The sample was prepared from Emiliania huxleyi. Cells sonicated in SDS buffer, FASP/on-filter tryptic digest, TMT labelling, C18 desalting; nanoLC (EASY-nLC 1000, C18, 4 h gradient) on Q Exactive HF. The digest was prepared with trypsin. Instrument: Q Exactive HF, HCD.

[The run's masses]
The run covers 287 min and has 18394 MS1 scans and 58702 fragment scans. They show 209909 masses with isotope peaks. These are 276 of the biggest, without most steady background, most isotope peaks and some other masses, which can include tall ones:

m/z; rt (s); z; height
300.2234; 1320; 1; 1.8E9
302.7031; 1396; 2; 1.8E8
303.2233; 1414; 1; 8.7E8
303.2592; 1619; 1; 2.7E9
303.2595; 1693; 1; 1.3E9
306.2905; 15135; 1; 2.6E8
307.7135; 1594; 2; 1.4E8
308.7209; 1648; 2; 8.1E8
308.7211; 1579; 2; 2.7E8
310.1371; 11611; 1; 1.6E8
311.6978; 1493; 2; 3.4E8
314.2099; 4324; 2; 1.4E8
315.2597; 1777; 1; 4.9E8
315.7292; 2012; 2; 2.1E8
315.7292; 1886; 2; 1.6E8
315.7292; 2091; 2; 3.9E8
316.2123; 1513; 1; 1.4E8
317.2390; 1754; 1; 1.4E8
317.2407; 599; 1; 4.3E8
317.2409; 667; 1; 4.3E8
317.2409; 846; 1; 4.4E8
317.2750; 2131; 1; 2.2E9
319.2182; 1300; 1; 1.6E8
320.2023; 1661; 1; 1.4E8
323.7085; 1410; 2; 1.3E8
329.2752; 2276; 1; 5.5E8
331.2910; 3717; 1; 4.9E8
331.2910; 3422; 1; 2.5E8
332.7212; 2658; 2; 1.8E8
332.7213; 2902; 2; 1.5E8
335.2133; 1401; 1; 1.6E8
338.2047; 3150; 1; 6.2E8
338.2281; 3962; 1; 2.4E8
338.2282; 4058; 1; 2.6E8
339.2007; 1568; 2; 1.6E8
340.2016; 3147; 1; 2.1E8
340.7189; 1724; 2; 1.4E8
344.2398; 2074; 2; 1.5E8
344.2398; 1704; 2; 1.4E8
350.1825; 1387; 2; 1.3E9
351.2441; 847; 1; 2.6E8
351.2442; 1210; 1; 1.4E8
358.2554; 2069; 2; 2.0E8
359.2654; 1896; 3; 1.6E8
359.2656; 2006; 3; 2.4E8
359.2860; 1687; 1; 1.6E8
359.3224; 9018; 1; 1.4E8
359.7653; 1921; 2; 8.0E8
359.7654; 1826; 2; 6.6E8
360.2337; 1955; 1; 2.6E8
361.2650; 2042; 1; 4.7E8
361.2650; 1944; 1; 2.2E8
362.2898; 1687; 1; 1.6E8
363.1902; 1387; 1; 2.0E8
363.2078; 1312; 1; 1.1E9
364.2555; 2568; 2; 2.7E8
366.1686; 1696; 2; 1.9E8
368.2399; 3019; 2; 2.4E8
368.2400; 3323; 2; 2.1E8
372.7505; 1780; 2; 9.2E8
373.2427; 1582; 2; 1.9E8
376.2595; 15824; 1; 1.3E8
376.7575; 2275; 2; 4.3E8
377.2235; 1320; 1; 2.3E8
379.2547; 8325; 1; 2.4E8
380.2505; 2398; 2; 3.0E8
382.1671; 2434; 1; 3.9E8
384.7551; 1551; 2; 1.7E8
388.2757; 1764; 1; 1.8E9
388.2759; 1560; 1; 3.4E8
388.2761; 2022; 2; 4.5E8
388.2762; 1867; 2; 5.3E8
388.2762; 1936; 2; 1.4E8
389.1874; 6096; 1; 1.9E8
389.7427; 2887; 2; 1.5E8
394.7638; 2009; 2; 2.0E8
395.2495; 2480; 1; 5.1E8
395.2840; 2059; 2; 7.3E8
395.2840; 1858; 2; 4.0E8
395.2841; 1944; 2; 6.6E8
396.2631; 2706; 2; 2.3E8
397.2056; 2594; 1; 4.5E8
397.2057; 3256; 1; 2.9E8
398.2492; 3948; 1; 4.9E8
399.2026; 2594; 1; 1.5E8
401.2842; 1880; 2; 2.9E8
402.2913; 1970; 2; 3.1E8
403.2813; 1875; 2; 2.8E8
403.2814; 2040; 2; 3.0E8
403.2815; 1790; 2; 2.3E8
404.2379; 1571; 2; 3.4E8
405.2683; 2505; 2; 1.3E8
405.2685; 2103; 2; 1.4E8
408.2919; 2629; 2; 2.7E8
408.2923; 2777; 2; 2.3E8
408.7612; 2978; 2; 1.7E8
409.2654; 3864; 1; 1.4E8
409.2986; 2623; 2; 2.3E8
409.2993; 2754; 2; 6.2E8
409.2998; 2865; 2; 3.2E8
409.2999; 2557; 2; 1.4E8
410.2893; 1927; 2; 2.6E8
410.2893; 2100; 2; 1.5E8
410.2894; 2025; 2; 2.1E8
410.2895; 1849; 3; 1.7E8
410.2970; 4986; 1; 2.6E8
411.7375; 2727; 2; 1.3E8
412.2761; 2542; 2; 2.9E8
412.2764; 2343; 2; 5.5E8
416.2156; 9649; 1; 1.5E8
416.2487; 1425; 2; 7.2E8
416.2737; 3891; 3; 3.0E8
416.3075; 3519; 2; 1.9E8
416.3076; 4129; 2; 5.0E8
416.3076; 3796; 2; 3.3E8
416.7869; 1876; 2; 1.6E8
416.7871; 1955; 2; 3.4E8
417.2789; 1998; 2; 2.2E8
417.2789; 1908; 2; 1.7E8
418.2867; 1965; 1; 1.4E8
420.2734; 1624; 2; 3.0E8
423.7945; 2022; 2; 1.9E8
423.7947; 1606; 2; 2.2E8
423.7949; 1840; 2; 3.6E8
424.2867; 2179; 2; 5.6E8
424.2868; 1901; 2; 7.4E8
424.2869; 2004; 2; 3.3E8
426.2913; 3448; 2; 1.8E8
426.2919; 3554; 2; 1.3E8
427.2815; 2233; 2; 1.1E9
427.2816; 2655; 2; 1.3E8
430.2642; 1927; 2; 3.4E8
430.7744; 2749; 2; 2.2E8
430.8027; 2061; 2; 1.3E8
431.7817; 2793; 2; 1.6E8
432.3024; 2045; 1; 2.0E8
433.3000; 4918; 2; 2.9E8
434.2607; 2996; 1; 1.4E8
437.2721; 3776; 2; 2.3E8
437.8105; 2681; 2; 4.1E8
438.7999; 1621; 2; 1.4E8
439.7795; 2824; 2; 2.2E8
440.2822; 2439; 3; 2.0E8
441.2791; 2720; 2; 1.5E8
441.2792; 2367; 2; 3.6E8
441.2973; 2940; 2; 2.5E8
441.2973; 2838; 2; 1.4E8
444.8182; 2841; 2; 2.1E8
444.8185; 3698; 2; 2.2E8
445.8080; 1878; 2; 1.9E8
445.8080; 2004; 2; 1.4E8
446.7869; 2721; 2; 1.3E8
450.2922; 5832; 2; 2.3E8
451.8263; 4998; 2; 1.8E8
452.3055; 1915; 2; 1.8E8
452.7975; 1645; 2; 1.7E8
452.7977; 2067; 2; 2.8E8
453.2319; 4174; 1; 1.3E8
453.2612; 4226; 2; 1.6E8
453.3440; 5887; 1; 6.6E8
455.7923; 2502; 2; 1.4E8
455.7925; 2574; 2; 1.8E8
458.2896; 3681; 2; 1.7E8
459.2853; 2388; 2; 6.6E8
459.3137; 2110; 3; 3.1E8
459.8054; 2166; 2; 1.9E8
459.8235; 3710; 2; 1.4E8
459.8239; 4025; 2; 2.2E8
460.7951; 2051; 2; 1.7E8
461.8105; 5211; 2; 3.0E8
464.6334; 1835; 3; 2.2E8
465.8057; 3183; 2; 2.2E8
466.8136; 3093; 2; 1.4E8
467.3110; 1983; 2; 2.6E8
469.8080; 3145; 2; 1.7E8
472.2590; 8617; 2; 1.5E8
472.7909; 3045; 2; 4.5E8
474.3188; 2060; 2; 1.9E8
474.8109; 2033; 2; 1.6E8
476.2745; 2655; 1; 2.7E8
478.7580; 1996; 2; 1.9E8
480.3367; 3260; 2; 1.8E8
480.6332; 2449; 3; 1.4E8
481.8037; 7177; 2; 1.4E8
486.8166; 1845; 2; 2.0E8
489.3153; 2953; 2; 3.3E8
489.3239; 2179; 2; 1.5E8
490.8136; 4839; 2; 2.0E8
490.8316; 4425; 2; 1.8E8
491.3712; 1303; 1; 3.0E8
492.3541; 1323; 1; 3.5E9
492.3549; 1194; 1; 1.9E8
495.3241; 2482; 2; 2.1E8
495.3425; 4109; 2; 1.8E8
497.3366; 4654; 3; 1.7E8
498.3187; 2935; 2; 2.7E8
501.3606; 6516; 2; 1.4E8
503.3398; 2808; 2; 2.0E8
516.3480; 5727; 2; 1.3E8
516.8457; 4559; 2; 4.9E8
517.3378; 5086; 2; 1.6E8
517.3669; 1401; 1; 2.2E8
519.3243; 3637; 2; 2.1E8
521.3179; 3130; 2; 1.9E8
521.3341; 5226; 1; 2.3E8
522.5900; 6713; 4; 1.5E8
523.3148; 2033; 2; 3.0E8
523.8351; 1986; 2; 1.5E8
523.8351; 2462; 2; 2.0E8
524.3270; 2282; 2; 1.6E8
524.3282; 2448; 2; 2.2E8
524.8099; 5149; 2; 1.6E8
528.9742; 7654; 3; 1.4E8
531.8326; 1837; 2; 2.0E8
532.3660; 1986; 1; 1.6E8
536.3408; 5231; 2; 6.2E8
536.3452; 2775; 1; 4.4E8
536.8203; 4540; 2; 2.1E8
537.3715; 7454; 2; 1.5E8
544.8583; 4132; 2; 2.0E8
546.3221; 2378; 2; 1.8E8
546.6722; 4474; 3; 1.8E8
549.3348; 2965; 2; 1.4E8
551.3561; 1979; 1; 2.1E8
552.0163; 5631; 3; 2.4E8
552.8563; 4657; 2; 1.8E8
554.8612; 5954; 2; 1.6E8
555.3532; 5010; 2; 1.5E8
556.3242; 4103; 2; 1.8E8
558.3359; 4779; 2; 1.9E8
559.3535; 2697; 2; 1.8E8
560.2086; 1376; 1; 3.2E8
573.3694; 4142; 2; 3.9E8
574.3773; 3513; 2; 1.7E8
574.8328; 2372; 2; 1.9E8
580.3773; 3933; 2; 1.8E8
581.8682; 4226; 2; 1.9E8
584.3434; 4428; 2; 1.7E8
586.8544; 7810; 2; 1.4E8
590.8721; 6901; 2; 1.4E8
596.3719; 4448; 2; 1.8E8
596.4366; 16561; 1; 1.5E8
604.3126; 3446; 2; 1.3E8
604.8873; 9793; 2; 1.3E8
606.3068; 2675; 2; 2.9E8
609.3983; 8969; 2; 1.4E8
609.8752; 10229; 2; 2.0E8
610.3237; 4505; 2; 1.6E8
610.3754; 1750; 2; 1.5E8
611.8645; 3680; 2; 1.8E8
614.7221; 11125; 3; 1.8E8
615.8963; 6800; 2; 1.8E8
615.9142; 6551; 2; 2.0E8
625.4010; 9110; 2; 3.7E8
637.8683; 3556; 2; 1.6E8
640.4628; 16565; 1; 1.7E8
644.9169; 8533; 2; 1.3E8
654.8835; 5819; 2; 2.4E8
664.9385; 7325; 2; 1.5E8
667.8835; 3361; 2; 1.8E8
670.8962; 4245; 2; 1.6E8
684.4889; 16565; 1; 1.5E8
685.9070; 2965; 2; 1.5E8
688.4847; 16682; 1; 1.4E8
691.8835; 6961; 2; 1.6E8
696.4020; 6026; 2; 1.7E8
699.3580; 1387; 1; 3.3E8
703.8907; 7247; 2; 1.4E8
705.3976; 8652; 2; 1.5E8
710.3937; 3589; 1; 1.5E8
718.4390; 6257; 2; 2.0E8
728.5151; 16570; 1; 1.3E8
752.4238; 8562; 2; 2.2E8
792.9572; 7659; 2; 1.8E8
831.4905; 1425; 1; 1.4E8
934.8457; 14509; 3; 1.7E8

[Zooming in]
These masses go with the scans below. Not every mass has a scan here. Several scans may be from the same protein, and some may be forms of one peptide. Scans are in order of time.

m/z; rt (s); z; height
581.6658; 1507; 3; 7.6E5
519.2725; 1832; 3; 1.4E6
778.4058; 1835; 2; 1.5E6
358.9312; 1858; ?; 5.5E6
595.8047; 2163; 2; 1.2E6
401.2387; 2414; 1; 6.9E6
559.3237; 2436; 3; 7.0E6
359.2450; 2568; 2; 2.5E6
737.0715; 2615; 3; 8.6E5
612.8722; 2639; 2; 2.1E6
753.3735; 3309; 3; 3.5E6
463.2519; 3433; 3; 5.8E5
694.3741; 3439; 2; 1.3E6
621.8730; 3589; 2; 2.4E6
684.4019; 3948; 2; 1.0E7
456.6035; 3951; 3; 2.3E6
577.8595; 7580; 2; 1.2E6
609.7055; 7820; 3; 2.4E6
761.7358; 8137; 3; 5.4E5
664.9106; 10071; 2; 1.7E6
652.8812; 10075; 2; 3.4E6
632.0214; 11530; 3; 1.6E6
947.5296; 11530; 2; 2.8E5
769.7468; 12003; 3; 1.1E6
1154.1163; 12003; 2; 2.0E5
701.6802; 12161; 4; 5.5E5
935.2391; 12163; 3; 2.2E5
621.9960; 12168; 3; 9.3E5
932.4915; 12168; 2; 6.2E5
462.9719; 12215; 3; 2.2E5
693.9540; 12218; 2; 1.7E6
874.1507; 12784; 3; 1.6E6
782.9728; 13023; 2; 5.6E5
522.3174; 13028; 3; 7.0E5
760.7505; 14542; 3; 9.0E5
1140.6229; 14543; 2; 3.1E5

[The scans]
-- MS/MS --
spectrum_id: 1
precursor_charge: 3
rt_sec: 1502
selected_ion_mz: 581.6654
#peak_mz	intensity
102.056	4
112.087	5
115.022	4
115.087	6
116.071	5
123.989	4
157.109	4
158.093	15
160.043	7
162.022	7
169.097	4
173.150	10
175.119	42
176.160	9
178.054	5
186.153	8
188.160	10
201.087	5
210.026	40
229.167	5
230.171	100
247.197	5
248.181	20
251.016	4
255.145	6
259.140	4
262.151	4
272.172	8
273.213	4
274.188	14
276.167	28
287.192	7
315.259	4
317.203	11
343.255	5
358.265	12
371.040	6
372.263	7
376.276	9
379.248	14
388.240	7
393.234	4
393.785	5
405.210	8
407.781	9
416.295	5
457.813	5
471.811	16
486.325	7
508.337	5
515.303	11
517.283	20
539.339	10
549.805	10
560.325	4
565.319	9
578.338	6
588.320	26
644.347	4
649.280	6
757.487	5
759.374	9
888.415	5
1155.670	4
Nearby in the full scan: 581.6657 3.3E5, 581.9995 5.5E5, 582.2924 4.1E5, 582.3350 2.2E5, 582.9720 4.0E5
Leading candidate: [+229.1629]-SAEAPATEGAK[+229.1629]PR - 0.99
Source protein: Uncharacterized protein (EMIHUDRAFT_446770, R1DZD5)
Explained peaks: Imm-E (102.056) | Imm-R-NH3 (112.087) | y(1)-H2O (157.109) | y(1)-NH3 (158.093) | y(1) (175.119) | whole tag (230.171) | y(2)-NH3 (255.145) | y(2) (272.172) | b(1) (317.203) | y(5)^2+ (379.248) | b(2) (388.240) | GAK[+229.1629] internal (486.325) | b(3) (517.283) | a(4) (560.325) | y(9)^2+ (578.338) | b(4) (588.320) | y(5) (757.487) | y(9) (1155.670)

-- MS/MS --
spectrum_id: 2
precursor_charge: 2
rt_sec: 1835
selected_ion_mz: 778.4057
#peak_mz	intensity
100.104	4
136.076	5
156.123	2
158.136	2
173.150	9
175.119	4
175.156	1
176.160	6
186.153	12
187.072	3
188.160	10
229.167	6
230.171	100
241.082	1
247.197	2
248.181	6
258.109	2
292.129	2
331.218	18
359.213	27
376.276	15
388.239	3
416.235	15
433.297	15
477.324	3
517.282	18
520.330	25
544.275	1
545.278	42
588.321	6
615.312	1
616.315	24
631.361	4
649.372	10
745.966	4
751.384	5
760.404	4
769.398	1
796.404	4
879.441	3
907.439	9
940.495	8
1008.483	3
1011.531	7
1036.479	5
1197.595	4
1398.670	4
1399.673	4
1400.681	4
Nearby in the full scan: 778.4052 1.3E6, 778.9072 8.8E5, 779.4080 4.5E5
Leading candidate: [+229.1629]-EGEAYQESGK[+229.1629] - 0.99
Source protein: a variant or close relative of Uncharacterized protein (EMIHUDRAFT_446770, R1DZD5)
Explained peaks: Imm-Y (136.076) | GE internal (187.072) | whole tag (230.171) | QE internal (258.109) | YQ internal (292.129) | a(1) (331.218) | b(1) (359.213) | y(1) (376.276) | a(2) (388.239) | b(2) (416.235) | y(2) (433.297) | a(3) (517.282) | y(3) (520.330) | b(3) (545.278) | a(4) (588.321) | b(4) (616.315) | y(4)-H2O (631.361) | y(4) (649.372) | y(5)-NH3 (760.404) | precursor-H2O^2+ (769.398) | a(6) (879.441) | b(6) (907.439) | y(6) (940.495) | a(7) (1008.483) | y(7) (1011.531) | b(7) (1036.479) | y(9) (1197.595)

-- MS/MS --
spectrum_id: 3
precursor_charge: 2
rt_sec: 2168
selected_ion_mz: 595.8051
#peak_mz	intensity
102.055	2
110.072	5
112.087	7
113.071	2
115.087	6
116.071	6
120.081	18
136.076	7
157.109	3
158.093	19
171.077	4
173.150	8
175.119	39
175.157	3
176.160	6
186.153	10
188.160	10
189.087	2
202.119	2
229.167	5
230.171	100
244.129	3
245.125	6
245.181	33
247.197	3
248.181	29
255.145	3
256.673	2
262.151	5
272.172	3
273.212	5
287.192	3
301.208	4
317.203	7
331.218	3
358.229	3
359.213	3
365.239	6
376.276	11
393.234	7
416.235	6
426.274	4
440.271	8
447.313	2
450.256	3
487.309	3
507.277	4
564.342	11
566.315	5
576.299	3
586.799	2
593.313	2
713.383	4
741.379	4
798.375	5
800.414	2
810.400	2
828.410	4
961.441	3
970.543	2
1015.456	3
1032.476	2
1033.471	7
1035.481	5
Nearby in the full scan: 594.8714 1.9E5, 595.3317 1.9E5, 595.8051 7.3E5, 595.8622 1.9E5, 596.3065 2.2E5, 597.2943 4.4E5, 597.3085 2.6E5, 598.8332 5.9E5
Leading candidate: [+229.1629]-YGGSFSTSR - 0.99
Source protein: Uncharacterized protein (EMIHUDRAFT_437026, R1DSS1)
Explained peaks: Imm-R-NH3 (112.087) | Imm-F (120.081) | Imm-Y (136.076) | y(1)-H2O (157.109) | y(1)-NH3 (158.093) | y(1) (175.119) | whole tag (230.171) | y(2)-NH3 (245.125) | y(2) (262.151) | a(1) (365.239) | b(1) (393.234) | b(2) (450.256) | b(3) (507.277) | b(4)-H2O (576.299) | precursor-H2O^2+ (586.799) | a(5) (713.383) | b(5) (741.379) | y(8) (798.375) | a(6) (800.414) | b(6)-H2O (810.400) | b(6) (828.410)

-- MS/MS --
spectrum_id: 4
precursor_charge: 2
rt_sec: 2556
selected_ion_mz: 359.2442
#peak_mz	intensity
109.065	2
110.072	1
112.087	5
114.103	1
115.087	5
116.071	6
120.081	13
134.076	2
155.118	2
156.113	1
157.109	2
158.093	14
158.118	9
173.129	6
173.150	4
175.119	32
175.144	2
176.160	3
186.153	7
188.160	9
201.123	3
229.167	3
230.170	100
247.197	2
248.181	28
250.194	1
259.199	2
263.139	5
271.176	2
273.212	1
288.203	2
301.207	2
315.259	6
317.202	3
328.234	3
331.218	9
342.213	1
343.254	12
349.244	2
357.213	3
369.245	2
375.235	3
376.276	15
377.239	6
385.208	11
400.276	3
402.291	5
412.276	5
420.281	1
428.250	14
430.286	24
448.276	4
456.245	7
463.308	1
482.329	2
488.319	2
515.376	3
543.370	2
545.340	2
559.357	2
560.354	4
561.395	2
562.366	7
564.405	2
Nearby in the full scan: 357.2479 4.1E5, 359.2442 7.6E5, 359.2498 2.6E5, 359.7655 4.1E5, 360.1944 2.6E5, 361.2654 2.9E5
Leading candidate: no confident match

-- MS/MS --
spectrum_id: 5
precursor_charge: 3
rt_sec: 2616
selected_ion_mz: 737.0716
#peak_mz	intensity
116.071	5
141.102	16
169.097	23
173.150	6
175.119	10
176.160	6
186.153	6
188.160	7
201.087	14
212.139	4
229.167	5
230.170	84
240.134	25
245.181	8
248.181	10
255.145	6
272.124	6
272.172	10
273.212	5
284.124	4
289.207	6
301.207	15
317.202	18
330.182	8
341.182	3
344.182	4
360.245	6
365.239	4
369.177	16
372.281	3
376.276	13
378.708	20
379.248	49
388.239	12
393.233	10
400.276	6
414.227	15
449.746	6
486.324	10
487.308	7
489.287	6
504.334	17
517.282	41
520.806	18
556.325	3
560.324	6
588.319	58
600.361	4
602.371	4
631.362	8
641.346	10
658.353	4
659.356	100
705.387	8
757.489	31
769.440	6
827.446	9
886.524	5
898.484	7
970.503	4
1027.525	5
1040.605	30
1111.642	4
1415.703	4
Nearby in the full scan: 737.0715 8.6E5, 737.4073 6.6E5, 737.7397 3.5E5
Leading candidate: [+229.1629]-SAEAAPAAEAAPADGAK[+229.1629]PR - 0.99
Source protein: Uncharacterized protein (EMIHUDRAFT_446770, R1DZD5)
Explained peaks: AP-CO internal (141.102) | AP internal (169.097) | y(1) (175.119) | AE internal (201.087) | whole tag (230.170) | AAP internal (240.134) | y(2)-NH3 (255.145) | AEA internal (272.124) | y(2) (272.172) | PAD internal (284.124) | a(1) (289.207) | b(1) (317.202) | a(2) (360.245) | EAAP internal (369.177) | y(5)^2+ (379.248) | b(2) (388.239) | GAK[+229.1629] internal (486.324) | a(3) (489.287) | b(3) (517.282) | y(8)^2+ (520.806) | y(9)^2+ (556.325) | a(4) (560.324) | b(4) (588.319) | a(5) (631.362) | b(5)-H2O (641.346) | b(5) (659.356) | y(5) (757.489) | PADGAK[+229.1629] internal (769.440) | b(7) (827.446) | b(8) (898.484) | b(9) (1027.525) | y(8) (1040.605) | y(9) (1111.642)

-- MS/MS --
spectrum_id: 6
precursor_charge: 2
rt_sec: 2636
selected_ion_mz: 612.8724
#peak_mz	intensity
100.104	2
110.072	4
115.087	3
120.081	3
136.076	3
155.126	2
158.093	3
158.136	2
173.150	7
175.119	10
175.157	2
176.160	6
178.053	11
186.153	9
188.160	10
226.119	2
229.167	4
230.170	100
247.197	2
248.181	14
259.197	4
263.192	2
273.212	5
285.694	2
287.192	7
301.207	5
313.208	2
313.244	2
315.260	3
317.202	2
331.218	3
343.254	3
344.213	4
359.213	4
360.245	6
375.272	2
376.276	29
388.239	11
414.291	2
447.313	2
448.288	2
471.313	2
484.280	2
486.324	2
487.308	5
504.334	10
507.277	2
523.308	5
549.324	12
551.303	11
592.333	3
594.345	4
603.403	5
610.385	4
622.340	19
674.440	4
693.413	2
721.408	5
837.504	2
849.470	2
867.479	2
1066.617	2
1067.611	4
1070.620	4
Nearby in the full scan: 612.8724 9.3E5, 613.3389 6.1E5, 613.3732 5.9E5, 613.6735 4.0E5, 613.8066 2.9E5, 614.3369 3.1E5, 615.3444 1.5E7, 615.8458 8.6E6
Leading candidate: [+229.1629]-GTYAVQK[+229.1629] - 0.99
Source protein: Uncharacterized protein (EMIHUDRAFT_437026, R1DSS1)
Explained peaks: Imm-Y (136.076) | whole tag (230.170) | a(1) (259.197) | b(1) (287.192) | a(2) (360.245) | y(1) (376.276) | b(2) (388.239) | y(2)-H2O (486.324) | y(2)-NH3 (487.308) | y(2) (504.334) | a(3) (523.308) | b(3) (551.303) | a(4) (594.345) | y(3) (603.403) | b(4) (622.340) | y(4) (674.440) | a(5) (693.413) | b(5) (721.408) | y(5) (837.504) | b(6) (849.470)

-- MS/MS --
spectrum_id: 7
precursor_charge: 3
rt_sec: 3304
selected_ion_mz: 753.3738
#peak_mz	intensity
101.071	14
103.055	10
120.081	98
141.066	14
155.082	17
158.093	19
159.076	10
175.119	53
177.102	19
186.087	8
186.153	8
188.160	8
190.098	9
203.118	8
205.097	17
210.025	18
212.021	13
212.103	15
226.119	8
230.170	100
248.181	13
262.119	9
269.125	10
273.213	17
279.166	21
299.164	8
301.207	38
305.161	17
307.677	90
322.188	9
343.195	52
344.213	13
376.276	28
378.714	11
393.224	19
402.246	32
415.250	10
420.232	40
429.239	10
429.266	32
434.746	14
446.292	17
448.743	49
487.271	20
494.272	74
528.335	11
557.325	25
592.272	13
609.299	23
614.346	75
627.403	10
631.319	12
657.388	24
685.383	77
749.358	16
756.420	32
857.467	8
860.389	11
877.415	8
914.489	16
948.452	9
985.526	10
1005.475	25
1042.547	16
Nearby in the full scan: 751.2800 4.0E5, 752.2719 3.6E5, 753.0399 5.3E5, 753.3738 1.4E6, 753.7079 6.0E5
Leading candidate: [+229.1629]-AQQGAATGAGFGAQGM[+15.9949]DTAFR - 0.90
Source protein: Uncharacterized protein (EMIHUDRAFT_446770, R1DZD5)
Explained peaks: Imm-Q (101.071) | Imm-F (120.081) | TG-H2O internal (141.066) | y(1)-NH3 (158.093) | TG internal (159.076) | y(1) (175.119) | GF-CO internal (177.102) | QG internal (186.087) | GF internal (205.097) | whole tag (230.170) | GFG internal (262.119) | a(1) (273.213) | b(1) (301.207) | y(2)-NH3 (305.161) | y(2) (322.188) | y(3) (393.224) | b(2) (429.266) | y(4) (494.272) | b(3) (557.325) | y(5)-NH3 (592.272) | y(5) (609.299) | b(4) (614.346) | a(5) (657.388) | b(5) (685.383) | y(7)-CH4SO (749.358) | b(6) (756.420) | b(7) (857.467) | y(8)-CH4SO (877.415) | b(8) (914.489) | y(9)-CH4SO (948.452) | b(9) (985.526) | y(10)-CH4SO (1005.475) | b(10) (1042.547)

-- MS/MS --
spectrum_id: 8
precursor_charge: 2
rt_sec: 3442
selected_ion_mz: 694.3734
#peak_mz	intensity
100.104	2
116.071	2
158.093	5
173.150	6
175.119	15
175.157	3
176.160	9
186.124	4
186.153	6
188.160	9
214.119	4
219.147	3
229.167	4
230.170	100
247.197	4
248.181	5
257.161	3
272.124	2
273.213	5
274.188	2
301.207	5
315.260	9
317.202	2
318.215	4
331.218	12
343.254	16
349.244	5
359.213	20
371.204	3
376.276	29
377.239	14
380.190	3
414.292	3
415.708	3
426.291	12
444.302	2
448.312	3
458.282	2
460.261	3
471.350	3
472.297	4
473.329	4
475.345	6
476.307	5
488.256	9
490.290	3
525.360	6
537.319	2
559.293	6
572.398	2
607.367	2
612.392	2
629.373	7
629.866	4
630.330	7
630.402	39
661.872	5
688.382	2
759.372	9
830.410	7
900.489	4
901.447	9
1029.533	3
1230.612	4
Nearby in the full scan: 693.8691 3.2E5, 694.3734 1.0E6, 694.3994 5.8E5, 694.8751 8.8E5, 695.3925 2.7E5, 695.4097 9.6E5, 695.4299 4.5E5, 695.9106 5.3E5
Leading candidate: [+229.1629]-EEAAEAAVNVR - 0.99
Source protein: Probable threonine--tRNA ligase, cytoplasmic (EHUX00137_LOCUS18953, A0A6V2RGC7)
Explained peaks: y(1)-NH3 (158.093) | y(1) (175.119) | whole tag (230.170) | y(2)-NH3 (257.161) | EAA internal (272.124) | y(2) (274.188) | a(1) (331.218) | b(1) (359.213) | y(3)-NH3 (371.204) | a(2) (460.261) | b(2) (488.256) | b(3) (559.293) | y(6) (629.373) | b(4) (630.330) | b(5) (759.372) | b(6) (830.410) | y(9) (900.489) | b(7) (901.447) | y(10) (1029.533)

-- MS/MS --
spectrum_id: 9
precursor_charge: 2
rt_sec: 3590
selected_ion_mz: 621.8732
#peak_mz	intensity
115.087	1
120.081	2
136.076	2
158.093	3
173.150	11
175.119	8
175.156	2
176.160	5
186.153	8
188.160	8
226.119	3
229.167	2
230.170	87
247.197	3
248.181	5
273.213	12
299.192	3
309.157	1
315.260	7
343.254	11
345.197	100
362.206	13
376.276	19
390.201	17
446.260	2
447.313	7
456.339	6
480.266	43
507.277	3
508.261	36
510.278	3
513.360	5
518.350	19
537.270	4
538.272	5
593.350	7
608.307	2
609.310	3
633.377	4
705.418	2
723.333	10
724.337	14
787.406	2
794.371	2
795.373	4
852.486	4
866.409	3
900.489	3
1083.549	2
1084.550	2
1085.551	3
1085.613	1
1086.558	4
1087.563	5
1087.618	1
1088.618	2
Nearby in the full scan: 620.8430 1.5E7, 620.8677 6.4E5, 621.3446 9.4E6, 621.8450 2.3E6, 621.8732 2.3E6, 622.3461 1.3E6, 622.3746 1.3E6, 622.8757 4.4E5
Leading candidate: [+229.1629]-LLGPQTGATR - 0.60 or something unlisted - 0.40
Source protein: RNase H type-1 domain-containing protein (EMIHUDRAFT_106536, R1CYT9), if the peptide is right
Explained peaks: y(1)-NH3 (158.093) | y(1) (175.119) | whole tag (230.170) | a(1) (315.260) | b(1) (343.254) | b(2) (456.339) | b(3) (513.360) | y(8) (787.406) | y(9) (900.489)

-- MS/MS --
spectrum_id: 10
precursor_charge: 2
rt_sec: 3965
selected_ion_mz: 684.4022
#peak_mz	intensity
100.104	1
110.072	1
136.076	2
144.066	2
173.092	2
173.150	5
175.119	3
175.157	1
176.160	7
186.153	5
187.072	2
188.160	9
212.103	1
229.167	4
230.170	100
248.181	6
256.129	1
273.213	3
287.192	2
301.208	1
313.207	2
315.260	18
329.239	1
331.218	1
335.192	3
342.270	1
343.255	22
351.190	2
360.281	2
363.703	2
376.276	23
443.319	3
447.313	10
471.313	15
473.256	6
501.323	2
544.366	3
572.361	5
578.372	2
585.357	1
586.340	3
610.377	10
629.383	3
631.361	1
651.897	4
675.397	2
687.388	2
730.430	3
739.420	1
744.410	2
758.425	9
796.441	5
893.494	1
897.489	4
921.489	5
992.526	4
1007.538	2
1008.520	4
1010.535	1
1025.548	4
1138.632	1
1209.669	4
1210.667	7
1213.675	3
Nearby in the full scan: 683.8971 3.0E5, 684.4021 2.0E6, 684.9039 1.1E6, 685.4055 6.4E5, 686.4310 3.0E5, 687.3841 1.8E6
Leading candidate: [+229.1629]-TGLAADYAK[+229.1629] - 0.85 or something unlisted - 0.15
Source protein: Type IV methyl-directed restriction enzyme EcoKMcrB subunit DNA-binding domain-containing protein (EHUX00137_LOCUS16247, A0A7S3S8M3)
Explained peaks: Imm-Y (136.076) | whole tag (230.170) | b(1) (331.218) | y(1) (376.276) | y(2) (447.313) | b(3) (501.323) | a(4) (544.366) | b(4) (572.361) | y(3) (610.377) | precursor-H2O^2+ (675.397) | a(6) (730.430) | b(6) (758.425) | y(5) (796.441) | a(7) (893.494) | b(7) (921.489) | b(8) (992.526)

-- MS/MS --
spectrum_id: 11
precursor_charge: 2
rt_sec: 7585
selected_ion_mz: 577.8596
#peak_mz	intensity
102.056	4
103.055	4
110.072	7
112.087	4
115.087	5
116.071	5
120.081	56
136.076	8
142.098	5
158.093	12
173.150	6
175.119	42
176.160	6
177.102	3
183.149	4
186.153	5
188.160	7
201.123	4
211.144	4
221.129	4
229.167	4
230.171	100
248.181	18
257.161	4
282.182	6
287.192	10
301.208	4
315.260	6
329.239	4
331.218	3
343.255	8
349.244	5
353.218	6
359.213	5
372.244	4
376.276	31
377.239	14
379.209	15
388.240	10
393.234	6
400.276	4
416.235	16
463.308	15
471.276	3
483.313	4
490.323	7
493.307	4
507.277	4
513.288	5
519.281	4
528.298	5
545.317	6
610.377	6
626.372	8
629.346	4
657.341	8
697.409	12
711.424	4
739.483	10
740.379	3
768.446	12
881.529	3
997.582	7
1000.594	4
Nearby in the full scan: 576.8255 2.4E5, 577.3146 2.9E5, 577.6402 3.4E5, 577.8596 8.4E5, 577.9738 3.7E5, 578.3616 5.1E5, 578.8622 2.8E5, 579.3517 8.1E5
Leading candidate: [+229.1629]-GEPLAALVR - 0.99
Source protein: Suppressor of forked domain-containing protein (EHUX00137_LOCUS35182, A0A7S3TAV1)
Explained peaks: Imm-E (102.056) | Imm-R-NH3 (112.087) | y(1)-NH3 (158.093) | y(1) (175.119) | whole tag (230.171) | y(2)-NH3 (257.161) | PLA internal (282.182) | b(1) (287.192) | PLAA internal (353.218) | a(2) (388.240) | b(2) (416.235) | b(3) (513.288) | b(4) (626.372) | b(5) (697.409) | y(7) (739.483) | b(6) (768.446) | b(7) (881.529)

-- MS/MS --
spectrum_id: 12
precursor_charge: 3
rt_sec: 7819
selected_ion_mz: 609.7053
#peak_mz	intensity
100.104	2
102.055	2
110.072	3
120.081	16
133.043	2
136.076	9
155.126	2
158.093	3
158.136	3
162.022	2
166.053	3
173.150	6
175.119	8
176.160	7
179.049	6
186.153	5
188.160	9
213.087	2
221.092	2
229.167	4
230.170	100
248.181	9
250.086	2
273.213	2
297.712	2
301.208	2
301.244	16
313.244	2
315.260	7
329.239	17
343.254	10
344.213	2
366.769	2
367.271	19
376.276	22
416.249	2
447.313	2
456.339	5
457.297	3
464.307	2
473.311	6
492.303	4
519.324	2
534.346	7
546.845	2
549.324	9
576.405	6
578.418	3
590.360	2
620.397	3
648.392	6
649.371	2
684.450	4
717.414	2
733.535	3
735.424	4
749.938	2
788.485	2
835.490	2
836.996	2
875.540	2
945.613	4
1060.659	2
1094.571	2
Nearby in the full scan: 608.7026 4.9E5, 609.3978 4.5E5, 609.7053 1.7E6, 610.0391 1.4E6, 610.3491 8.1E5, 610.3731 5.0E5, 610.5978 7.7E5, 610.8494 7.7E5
Leading candidate: [+229.1629]-VYGVSFPDK[+229.1629]K[+229.1629] - 0.99
Source protein: Probable threonine--tRNA ligase, cytoplasmic (EHUX00137_LOCUS18953, A0A6V2RGC7)
Explained peaks: Imm-F (120.081) | Imm-Y (136.076) | whole tag (230.170) | a(1) (301.244) | b(1) (329.239) | y(2)^2+ (367.271) | y(1) (376.276) | a(2) (464.307) | y(4)^2+ (473.311) | b(2) (492.303) | y(5)^2+ (546.845) | b(3) (549.324) | y(6)^2+ (590.360) | a(4) (620.397) | b(4) (648.392) | b(5)-H2O (717.414) | y(2) (733.535) | b(5) (735.424) | y(9)^2+ (749.938) | y(4) (945.613) | b(8) (1094.571)

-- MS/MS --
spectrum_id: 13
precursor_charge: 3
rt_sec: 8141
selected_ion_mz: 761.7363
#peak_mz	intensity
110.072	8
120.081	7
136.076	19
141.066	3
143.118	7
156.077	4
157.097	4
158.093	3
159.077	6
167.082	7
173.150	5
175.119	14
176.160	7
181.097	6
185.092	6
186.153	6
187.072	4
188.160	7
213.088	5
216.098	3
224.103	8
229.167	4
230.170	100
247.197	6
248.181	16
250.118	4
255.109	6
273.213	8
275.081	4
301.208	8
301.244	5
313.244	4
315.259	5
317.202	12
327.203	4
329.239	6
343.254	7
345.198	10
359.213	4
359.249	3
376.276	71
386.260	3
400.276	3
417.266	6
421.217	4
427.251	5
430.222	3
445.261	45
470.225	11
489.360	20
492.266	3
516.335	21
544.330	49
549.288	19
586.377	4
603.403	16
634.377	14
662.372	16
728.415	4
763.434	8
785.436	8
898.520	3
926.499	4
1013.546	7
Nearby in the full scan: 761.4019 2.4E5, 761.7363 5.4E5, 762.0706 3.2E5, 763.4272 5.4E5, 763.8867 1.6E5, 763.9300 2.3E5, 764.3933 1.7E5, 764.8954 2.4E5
Leading candidate: [+229.1629]-SQVPSGLDAGTNYC[+57.0215]NLK[+229.1629] via the M+1 peak - 0.99
Source protein: Uncharacterized protein (EMIHUDRAFT_437026, R1DSS1)
Explained peaks: Imm-Y (136.076) | GT-H2O internal (141.066) | PS-CO internal (157.097) | GT internal (159.077) | PS-H2O internal (167.082) | PS internal (185.092) | DA internal (187.072) | TN internal (216.098) | whole tag (230.170) | C[+57.0215]N internal (275.081) | b(1) (317.202) | y(1)-NH3 (359.249) | y(1) (376.276) | a(2) (417.266) | b(2)-H2O (427.251) | b(2) (445.261) | PSGLD internal (470.225) | y(2) (489.360) | a(3) (516.335) | b(3) (544.330) | y(3)-NH3 (586.377) | y(3) (603.403) | b(5) (728.415) | y(4) (763.434) | b(6) (785.436) | b(7) (898.520) | y(5) (926.499) | b(8) (1013.546)

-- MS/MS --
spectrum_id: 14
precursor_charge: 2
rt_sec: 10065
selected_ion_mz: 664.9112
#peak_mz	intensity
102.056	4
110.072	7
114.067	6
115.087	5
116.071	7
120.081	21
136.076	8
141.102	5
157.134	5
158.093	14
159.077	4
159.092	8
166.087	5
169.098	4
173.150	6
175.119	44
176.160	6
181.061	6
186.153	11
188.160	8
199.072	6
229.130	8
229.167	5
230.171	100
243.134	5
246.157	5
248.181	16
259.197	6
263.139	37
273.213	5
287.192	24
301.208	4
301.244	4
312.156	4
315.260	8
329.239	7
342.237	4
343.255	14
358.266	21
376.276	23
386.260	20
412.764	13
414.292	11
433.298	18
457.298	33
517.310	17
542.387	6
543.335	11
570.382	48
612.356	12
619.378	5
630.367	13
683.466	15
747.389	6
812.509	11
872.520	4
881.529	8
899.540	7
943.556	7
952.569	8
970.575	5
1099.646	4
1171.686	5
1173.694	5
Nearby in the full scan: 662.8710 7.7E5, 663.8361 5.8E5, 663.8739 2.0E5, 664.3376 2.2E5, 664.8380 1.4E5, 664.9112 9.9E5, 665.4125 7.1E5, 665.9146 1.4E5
Leading candidate: [+229.1629]-GVALIESAIAR - 0.99
Source protein: Suppressor of forked domain-containing protein (EHUX00137_LOCUS35182, A0A7S3TAV1)
Explained peaks: Imm-E (102.056) | y(1)-NH3 (158.093) | y(1) (175.119) | y(2)-NH3 (229.130) | whole tag (230.171) | y(2) (246.157) | a(1) (259.197) | b(1) (287.192) | a(2) (358.266) | b(2) (386.260) | b(3) (457.298) | y(5) (517.310) | a(4) (542.387) | b(4) (570.382) | b(5) (683.466) | b(6) (812.509) | y(8) (872.520) | b(7)-H2O (881.529) | b(7) (899.540) | y(9) (943.556) | b(8)-H2O (952.569) | b(8) (970.575)

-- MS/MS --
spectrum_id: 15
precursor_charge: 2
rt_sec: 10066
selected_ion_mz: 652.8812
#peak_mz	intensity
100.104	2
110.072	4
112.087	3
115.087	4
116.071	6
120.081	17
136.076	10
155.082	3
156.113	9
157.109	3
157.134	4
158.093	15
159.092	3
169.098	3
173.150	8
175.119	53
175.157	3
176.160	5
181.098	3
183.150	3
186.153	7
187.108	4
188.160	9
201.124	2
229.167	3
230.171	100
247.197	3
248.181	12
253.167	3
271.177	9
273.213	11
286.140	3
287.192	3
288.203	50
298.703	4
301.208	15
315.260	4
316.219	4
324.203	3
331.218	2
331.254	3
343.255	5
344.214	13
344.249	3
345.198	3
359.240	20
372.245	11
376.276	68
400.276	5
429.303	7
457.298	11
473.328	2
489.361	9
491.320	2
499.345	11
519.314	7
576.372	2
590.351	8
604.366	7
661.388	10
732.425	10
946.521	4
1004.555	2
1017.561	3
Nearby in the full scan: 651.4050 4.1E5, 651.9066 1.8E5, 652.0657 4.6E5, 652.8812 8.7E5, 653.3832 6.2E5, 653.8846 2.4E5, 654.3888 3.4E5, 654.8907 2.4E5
Leading candidate: [+229.1629]-AAFAAAVDALR - 0.99
Source protein: Suppressor of forked domain-containing protein (EHUX00137_LOCUS35182, A0A7S3TAV1)
Explained peaks: Imm-R-NH3 (112.087) | Imm-F (120.081) | y(1)-H2O (157.109) | y(1)-NH3 (158.093) | y(1) (175.119) | whole tag (230.171) | y(2)-NH3 (271.177) | a(1) (273.213) | AVD internal (286.140) | y(2) (288.203) | b(1) (301.208) | a(2) (344.249) | y(3) (359.240) | b(2) (372.245) | a(3) (491.320) | b(3) (519.314) | b(4) (590.351) | b(5) (661.388) | b(6) (732.425) | b(8) (946.521) | y(10) (1004.555) | b(9) (1017.561)

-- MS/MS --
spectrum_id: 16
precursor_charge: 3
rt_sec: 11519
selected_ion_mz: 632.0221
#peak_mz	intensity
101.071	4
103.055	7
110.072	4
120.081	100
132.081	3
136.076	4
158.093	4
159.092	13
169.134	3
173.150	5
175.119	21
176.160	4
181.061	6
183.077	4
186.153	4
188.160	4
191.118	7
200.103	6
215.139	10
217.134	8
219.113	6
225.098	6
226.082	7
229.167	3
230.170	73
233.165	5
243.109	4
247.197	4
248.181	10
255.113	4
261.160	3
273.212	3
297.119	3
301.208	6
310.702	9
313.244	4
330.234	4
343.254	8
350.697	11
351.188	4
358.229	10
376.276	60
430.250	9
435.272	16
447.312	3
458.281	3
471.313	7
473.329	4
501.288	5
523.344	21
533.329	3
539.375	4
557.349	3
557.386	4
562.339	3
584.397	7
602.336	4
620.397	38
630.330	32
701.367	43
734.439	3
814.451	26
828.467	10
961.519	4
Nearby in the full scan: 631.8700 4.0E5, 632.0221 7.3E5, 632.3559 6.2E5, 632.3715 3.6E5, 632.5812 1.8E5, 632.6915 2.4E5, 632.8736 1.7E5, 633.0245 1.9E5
Leading candidate: [+229.1629]-AEAEALFAQNPFK[+229.1629] - 0.99
Source protein: Probable threonine--tRNA ligase, cytoplasmic (EHUX00137_LOCUS18953, A0A6V2RGC7)
Explained peaks: Imm-Q (101.071) | Imm-F (120.081) | FA-CO internal (191.118) | AQ internal (200.103) | FA internal (219.113) | whole tag (230.170) | LF-CO internal (233.165) | QN internal (243.109) | LF internal (261.160) | a(1) (273.212) | b(1) (301.208) | y(3)^2+ (310.702) | y(1) (376.276) | b(2) (430.250) | b(3) (501.288) | y(2) (523.344) | a(4) (602.336) | y(3) (620.397) | b(4) (630.330) | b(5) (701.367) | y(4) (734.439) | b(6) (814.451) | b(7) (961.519)

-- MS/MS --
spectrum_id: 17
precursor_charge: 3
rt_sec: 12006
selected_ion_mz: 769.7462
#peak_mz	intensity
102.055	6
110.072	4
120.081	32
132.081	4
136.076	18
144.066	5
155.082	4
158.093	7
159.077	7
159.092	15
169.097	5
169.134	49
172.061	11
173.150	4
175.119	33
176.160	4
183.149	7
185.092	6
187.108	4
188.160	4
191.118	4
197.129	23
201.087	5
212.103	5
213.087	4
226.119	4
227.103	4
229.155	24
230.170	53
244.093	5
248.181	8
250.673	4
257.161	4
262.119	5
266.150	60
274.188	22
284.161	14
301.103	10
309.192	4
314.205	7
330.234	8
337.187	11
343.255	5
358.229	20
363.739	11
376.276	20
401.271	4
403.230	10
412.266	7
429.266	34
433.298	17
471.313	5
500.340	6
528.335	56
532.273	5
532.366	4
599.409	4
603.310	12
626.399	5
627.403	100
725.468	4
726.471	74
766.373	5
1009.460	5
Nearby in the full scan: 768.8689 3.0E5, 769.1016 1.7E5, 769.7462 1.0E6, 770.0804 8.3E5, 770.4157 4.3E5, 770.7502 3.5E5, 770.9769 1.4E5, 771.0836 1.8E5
Leading candidate: [+229.1629]-QAVVVPVSAAFNEYAEEVR - 0.99
Source protein: Probable threonine--tRNA ligase, cytoplasmic (EHUX00137_LOCUS18953, A0A6V2RGC7)
Explained peaks: Imm-E (102.055) | Imm-F (120.081) | Imm-Y (136.076) | y(1)-NH3 (158.093) | SA internal (159.077) | VS-H2O internal (169.097) | VP-CO internal (169.134) | y(1) (175.119) | VS internal (187.108) | VP internal (197.129) | AE internal (201.087) | whole tag (230.170) | NE internal (244.093) | y(2)-NH3 (257.161) | FN internal (262.119) | PVS-H2O internal (266.150) | y(2) (274.188) | PVS internal (284.161) | a(1) (330.234) | b(1) (358.229) | a(2) (401.271) | y(3) (403.230) | b(2) (429.266) | a(3) (500.340) | b(3) (528.335) | y(4) (532.273) | a(4) (599.409) | y(5) (603.310) | b(4) (627.403) | b(5) (726.471) | y(6) (766.373) | y(8) (1009.460)

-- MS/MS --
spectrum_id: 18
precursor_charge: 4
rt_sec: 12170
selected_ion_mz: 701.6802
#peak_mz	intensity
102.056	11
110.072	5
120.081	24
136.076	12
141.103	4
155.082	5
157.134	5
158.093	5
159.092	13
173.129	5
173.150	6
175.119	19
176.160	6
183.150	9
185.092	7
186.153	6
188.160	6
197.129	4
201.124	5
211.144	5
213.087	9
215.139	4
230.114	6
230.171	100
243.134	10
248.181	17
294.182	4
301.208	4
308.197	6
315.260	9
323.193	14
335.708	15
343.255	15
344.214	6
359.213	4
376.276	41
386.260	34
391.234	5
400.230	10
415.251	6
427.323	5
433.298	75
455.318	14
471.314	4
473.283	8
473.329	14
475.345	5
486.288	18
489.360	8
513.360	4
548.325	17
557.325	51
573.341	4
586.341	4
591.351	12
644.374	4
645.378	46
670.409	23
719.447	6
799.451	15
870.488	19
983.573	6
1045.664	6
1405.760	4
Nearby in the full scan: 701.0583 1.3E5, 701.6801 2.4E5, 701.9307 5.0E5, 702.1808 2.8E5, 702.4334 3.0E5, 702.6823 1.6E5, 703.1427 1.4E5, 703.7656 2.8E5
Leading candidate: [+229.1629]-NAAALEALPK[+229.1629]PPITVTLPDGK[+229.1629] - 0.99
Source protein: Probable threonine--tRNA ligase, cytoplasmic (EHUX00137_LOCUS18953, A0A6V2RGC7)
Explained peaks: Imm-E (102.056) | TV-CO internal (173.129) | LP-CO internal (183.150) | PD-CO internal (185.092) | IT-H2O internal (197.129) | TV internal (201.124) | LP internal (211.144) | PD internal (213.087) | IT internal (215.139) | whole tag (230.171) | LE internal (243.134) | PPI internal (308.197) | y(4)^2+ (323.193) | b(1) (344.214) | y(1) (376.276) | b(2) (415.251) | PK[+229.1629]-CO internal (427.323) | y(2) (433.298) | PK[+229.1629] internal (455.318) | b(3) (486.288) | y(3) (548.325) | b(4) (557.325) | y(4) (645.378) | b(5) (670.409) | b(10)^2+ (719.447) | b(6) (799.451) | b(7) (870.488) | b(8) (983.573)

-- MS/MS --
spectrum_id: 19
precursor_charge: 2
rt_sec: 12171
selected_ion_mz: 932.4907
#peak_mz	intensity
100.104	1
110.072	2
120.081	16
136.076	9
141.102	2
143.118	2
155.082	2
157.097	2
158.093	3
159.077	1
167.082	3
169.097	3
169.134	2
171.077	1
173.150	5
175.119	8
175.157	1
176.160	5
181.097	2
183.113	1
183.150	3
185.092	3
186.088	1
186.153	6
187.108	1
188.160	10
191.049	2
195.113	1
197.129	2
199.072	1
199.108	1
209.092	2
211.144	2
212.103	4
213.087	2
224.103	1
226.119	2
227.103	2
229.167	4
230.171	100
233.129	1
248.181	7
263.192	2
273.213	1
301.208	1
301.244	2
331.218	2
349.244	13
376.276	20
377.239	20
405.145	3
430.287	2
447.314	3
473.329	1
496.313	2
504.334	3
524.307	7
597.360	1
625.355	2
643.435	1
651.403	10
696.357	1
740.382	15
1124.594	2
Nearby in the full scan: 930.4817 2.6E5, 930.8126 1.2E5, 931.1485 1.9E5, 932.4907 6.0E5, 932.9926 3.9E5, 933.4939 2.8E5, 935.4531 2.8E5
Leading candidate: [+229.1629]-FFTDPNFDFQK[+229.1629] - 0.85 or something unlisted - 0.15
Source protein: Uncharacterized protein (EMIHUDRAFT_446770, R1DZD5)
Explained peaks: Imm-F (120.081) | whole tag (230.171) | a(1) (349.244) | y(1) (376.276) | b(1) (377.239) | a(2) (496.313) | y(2) (504.334) | b(2) (524.307) | a(3) (597.360) | b(3) (625.355) | y(3) (651.403) | b(4) (740.382) | y(7) (1124.594)

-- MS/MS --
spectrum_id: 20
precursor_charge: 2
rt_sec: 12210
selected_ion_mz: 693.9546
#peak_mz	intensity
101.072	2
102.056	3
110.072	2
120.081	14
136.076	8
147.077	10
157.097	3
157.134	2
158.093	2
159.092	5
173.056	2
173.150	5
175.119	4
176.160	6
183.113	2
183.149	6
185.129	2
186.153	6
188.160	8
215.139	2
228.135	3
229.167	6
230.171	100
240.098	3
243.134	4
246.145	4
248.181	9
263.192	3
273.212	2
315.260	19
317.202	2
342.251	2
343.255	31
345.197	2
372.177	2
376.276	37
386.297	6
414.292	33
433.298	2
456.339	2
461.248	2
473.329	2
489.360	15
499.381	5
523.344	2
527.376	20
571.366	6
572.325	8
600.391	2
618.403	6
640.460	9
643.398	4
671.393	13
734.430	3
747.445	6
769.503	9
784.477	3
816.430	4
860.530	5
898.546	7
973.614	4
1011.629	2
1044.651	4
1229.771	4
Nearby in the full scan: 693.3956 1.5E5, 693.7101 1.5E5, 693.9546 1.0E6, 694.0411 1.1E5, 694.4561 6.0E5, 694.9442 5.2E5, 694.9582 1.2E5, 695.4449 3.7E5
Leading candidate: [+229.1629]-LALLEEIK[+229.1629] - 0.99
Source protein: Probable threonine--tRNA ligase, cytoplasmic (EHUX00137_LOCUS18953, A0A6V2RGC7)
Explained peaks: Imm-E (102.056) | AL-CO internal (157.134) | AL internal (185.129) | LE-CO internal (215.139) | whole tag (230.171) | LE internal (243.134) | a(1) (315.260) | b(1) (343.255) | LEE internal (372.177) | y(1) (376.276) | a(2) (386.297) | b(2) (414.292) | y(2) (489.360) | a(3) (499.381) | b(3) (527.376) | y(3)-H2O (600.391) | y(3) (618.403) | b(4) (640.460) | y(4) (747.445) | b(5) (769.503) | y(5) (860.530) | b(6) (898.546) | y(6) (973.614) | b(7) (1011.629) | y(7) (1044.651)

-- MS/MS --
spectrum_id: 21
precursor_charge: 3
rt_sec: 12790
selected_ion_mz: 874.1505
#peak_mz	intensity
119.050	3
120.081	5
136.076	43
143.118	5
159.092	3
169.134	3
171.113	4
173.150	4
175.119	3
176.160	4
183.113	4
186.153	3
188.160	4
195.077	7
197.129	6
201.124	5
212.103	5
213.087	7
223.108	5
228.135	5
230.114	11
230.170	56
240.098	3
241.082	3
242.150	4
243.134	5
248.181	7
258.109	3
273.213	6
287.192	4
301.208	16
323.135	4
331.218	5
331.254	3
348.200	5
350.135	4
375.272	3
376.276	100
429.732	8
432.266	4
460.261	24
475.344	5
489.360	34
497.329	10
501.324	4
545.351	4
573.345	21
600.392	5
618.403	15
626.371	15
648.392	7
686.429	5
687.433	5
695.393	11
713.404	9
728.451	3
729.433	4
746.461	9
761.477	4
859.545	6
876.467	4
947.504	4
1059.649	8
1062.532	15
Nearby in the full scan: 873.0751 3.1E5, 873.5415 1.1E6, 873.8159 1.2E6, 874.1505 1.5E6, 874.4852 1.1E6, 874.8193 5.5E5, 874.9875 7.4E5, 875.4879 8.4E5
Leading candidate: unknown

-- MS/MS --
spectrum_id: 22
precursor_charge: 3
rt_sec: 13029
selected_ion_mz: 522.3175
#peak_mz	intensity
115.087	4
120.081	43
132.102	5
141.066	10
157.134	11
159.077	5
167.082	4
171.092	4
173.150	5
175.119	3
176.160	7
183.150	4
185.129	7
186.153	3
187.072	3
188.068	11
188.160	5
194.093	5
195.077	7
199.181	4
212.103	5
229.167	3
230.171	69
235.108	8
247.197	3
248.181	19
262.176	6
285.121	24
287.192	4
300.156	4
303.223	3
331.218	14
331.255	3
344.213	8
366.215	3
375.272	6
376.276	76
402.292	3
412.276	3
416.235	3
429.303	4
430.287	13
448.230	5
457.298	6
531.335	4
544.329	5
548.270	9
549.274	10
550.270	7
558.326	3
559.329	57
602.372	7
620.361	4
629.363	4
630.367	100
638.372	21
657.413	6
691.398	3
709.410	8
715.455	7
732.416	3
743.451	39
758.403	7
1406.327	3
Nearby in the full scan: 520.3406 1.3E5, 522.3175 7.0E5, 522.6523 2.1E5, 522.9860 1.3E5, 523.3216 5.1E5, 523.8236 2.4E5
Leading candidate: [+229.1629]-TVEALLADFK[+229.1629] - 0.99
Source protein: Probable threonine--tRNA ligase, cytoplasmic (EHUX00137_LOCUS18953, A0A6V2RGC7)
Explained peaks: Imm-F (120.081) | AL-CO internal (157.134) | AD-CO internal (159.077) | AL internal (185.129) | AD internal (187.072) | whole tag (230.171) | y(2)^2+ (262.176) | VEA internal (300.156) | a(1) (303.223) | b(1) (331.218) | y(1) (376.276) | a(2) (402.292) | b(2)-H2O (412.276) | b(2) (430.287) | a(3) (531.335) | b(3) (559.329) | a(4) (602.372) | y(3)-H2O (620.361) | b(4) (630.367) | y(3) (638.372) | y(4)-H2O (691.398) | y(4) (709.410) | a(5) (715.455) | b(5) (743.451)

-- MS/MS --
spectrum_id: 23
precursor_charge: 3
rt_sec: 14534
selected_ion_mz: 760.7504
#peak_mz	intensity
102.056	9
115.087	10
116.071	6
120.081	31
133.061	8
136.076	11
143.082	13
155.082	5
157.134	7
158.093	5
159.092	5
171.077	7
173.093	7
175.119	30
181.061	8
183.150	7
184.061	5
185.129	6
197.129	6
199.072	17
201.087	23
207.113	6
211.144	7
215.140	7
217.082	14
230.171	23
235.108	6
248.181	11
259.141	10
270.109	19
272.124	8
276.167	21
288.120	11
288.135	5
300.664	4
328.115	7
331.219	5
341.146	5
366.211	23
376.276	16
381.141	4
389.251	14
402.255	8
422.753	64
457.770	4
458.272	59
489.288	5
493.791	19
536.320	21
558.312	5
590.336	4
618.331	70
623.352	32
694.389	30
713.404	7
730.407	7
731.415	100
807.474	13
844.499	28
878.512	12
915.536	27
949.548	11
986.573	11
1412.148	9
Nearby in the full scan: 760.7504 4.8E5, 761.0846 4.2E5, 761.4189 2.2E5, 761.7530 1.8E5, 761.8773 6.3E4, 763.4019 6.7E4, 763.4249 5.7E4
Leading candidate: [+229.1629]-TASELLAAESEAALASFLTR - 0.99
Source protein: Suppressor of forked domain-containing protein (EHUX00137_LOCUS35182, A0A7S3TAV1)
Explained peaks: Imm-E (102.056) | AA-CO internal (115.087) | Imm-F (120.081) | AA internal (143.082) | LA-CO internal (157.134) | y(1)-NH3 (158.093) | AE-CO internal (173.093) | y(1) (175.119) | LA internal (185.129) | LT-H2O internal (197.129) | SE-H2O internal (199.072) | AE internal (201.087) | SF-CO internal (207.113) | LT internal (215.140) | SE internal (217.082) | whole tag (230.171) | SF internal (235.108) | y(2)-NH3 (259.141) | ASE-H2O internal (270.109) | AAE internal (272.124) | y(2) (276.167) | ASE internal (288.120) | b(1) (331.219) | y(3) (389.251) | b(2) (402.255) | b(3) (489.288) | y(4) (536.320) | a(4) (590.336) | b(4) (618.331) | y(5) (623.352) | y(6) (694.389) | b(5)-H2O (713.404) | b(5) (731.415) | y(7) (807.474) | b(6) (844.499) | y(8) (878.512) | b(7) (915.536) | y(9) (949.548) | b(8) (986.573)

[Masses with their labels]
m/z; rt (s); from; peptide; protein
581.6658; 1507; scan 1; [+229.1629]-SAEAPATEGAK[+229.1629]PR; Uncharacterized protein (R1DZD5)
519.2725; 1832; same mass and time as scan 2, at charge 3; [+229.1629]-EGEAYQESGK[+229.1629]; a variant or close relative of Uncharacterized protein (R1DZD5)
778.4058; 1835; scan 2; [+229.1629]-EGEAYQESGK[+229.1629]; a variant or close relative of Uncharacterized protein (R1DZD5)
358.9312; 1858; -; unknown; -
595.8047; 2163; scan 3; [+229.1629]-YGGSFSTSR; Uncharacterized protein (R1DSS1)
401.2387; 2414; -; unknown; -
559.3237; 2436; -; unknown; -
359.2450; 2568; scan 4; unknown; -
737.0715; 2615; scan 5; [+229.1629]-SAEAAPAAEAAPADGAK[+229.1629]PR; Uncharacterized protein (R1DZD5)
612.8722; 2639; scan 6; [+229.1629]-GTYAVQK[+229.1629]; Uncharacterized protein (R1DSS1)
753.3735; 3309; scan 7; [+229.1629]-AQQGAATGAGFGAQGM[+15.9949]DTAFR; Uncharacterized protein (R1DZD5)
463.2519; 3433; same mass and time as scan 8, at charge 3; [+229.1629]-EEAAEAAVNVR; Probable threonine--tRNA ligase, cytoplasmic (A0A6V2RGC7)
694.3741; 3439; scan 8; [+229.1629]-EEAAEAAVNVR; Probable threonine--tRNA ligase, cytoplasmic (A0A6V2RGC7)
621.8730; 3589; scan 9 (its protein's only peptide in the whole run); [+229.1629]-LLGPQTGATR (uncertain); RNase H type-1 domain-containing protein (R1CYT9), if the peptide is right (rests on one peptide)
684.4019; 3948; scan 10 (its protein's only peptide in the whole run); [+229.1629]-TGLAADYAK[+229.1629]; Type IV methyl-directed restriction enzyme EcoKMcrB subunit DNA-binding domain-containing protein (A0A7S3S8M3) (rests on one peptide)
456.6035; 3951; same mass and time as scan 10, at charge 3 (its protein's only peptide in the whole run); [+229.1629]-TGLAADYAK[+229.1629]; Type IV methyl-directed restriction enzyme EcoKMcrB subunit DNA-binding domain-containing protein (A0A7S3S8M3) (rests on one peptide)
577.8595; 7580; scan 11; [+229.1629]-GEPLAALVR; Suppressor of forked domain-containing protein (A0A7S3TAV1)
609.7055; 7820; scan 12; [+229.1629]-VYGVSFPDK[+229.1629]K[+229.1629]; Probable threonine--tRNA ligase, cytoplasmic (A0A6V2RGC7)
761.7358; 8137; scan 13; [+229.1629]-SQVPSGLDAGTNYC[+57.0215]NLK[+229.1629] via the M+1 peak; Uncharacterized protein (R1DSS1)
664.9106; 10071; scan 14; [+229.1629]-GVALIESAIAR; Suppressor of forked domain-containing protein (A0A7S3TAV1)
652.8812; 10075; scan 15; [+229.1629]-AAFAAAVDALR; Suppressor of forked domain-containing protein (A0A7S3TAV1)
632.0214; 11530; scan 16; [+229.1629]-AEAEALFAQNPFK[+229.1629]; Probable threonine--tRNA ligase, cytoplasmic (A0A6V2RGC7)
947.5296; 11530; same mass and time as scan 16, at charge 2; [+229.1629]-AEAEALFAQNPFK[+229.1629]; Probable threonine--tRNA ligase, cytoplasmic (A0A6V2RGC7)
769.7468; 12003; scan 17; [+229.1629]-QAVVVPVSAAFNEYAEEVR; Probable threonine--tRNA ligase, cytoplasmic (A0A6V2RGC7)
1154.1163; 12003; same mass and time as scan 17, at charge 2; [+229.1629]-QAVVVPVSAAFNEYAEEVR; Probable threonine--tRNA ligase, cytoplasmic (A0A6V2RGC7)
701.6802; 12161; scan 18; [+229.1629]-NAAALEALPK[+229.1629]PPITVTLPDGK[+229.1629]; Probable threonine--tRNA ligase, cytoplasmic (A0A6V2RGC7)
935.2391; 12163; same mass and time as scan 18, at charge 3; [+229.1629]-NAAALEALPK[+229.1629]PPITVTLPDGK[+229.1629]; Probable threonine--tRNA ligase, cytoplasmic (A0A6V2RGC7)
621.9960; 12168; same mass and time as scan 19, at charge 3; [+229.1629]-FFTDPNFDFQK[+229.1629]; Uncharacterized protein (R1DZD5)
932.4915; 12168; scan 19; [+229.1629]-FFTDPNFDFQK[+229.1629]; Uncharacterized protein (R1DZD5)
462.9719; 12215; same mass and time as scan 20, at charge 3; [+229.1629]-LALLEEIK[+229.1629]; Probable threonine--tRNA ligase, cytoplasmic (A0A6V2RGC7)
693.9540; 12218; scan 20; [+229.1629]-LALLEEIK[+229.1629]; Probable threonine--tRNA ligase, cytoplasmic (A0A6V2RGC7)
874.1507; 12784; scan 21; unknown; -
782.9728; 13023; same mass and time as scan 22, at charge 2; [+229.1629]-TVEALLADFK[+229.1629]; Probable threonine--tRNA ligase, cytoplasmic (A0A6V2RGC7)
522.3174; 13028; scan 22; [+229.1629]-TVEALLADFK[+229.1629]; Probable threonine--tRNA ligase, cytoplasmic (A0A6V2RGC7)
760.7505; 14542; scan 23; [+229.1629]-TASELLAAESEAALASFLTR; Suppressor of forked domain-containing protein (A0A7S3TAV1)
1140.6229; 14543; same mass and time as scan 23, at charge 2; [+229.1629]-TASELLAAESEAALASFLTR; Suppressor of forked domain-containing protein (A0A7S3TAV1)

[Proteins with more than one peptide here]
- Scans 1, 2, 5, 7 and 19: 5 peptides of Uncharacterized protein (EMIHUDRAFT_446770, R1DZD5) or of its close relatives.
- Scans 3, 6 and 13: 3 peptides of Uncharacterized protein (EMIHUDRAFT_437026, R1DSS1). These scans cover residues 80-95 and 126-142 of its 187 residues.
- Scans 8, 12, 16, 17, 18, 20 and 22: 7 peptides of Probable threonine--tRNA ligase, cytoplasmic (EHUX00137_LOCUS18953, A0A6V2RGC7). These scans cover residues 82-89, 92-112, 273-285, 347-356, 695-713, 753-763 and 774-783 of its 790 residues.
- Scans 11, 14, 15 and 23: 4 peptides of Suppressor of forked domain-containing protein (EHUX00137_LOCUS35182, A0A7S3TAV1). These scans cover residues 94-113, 311-330 and 346-356 of its 521 residues.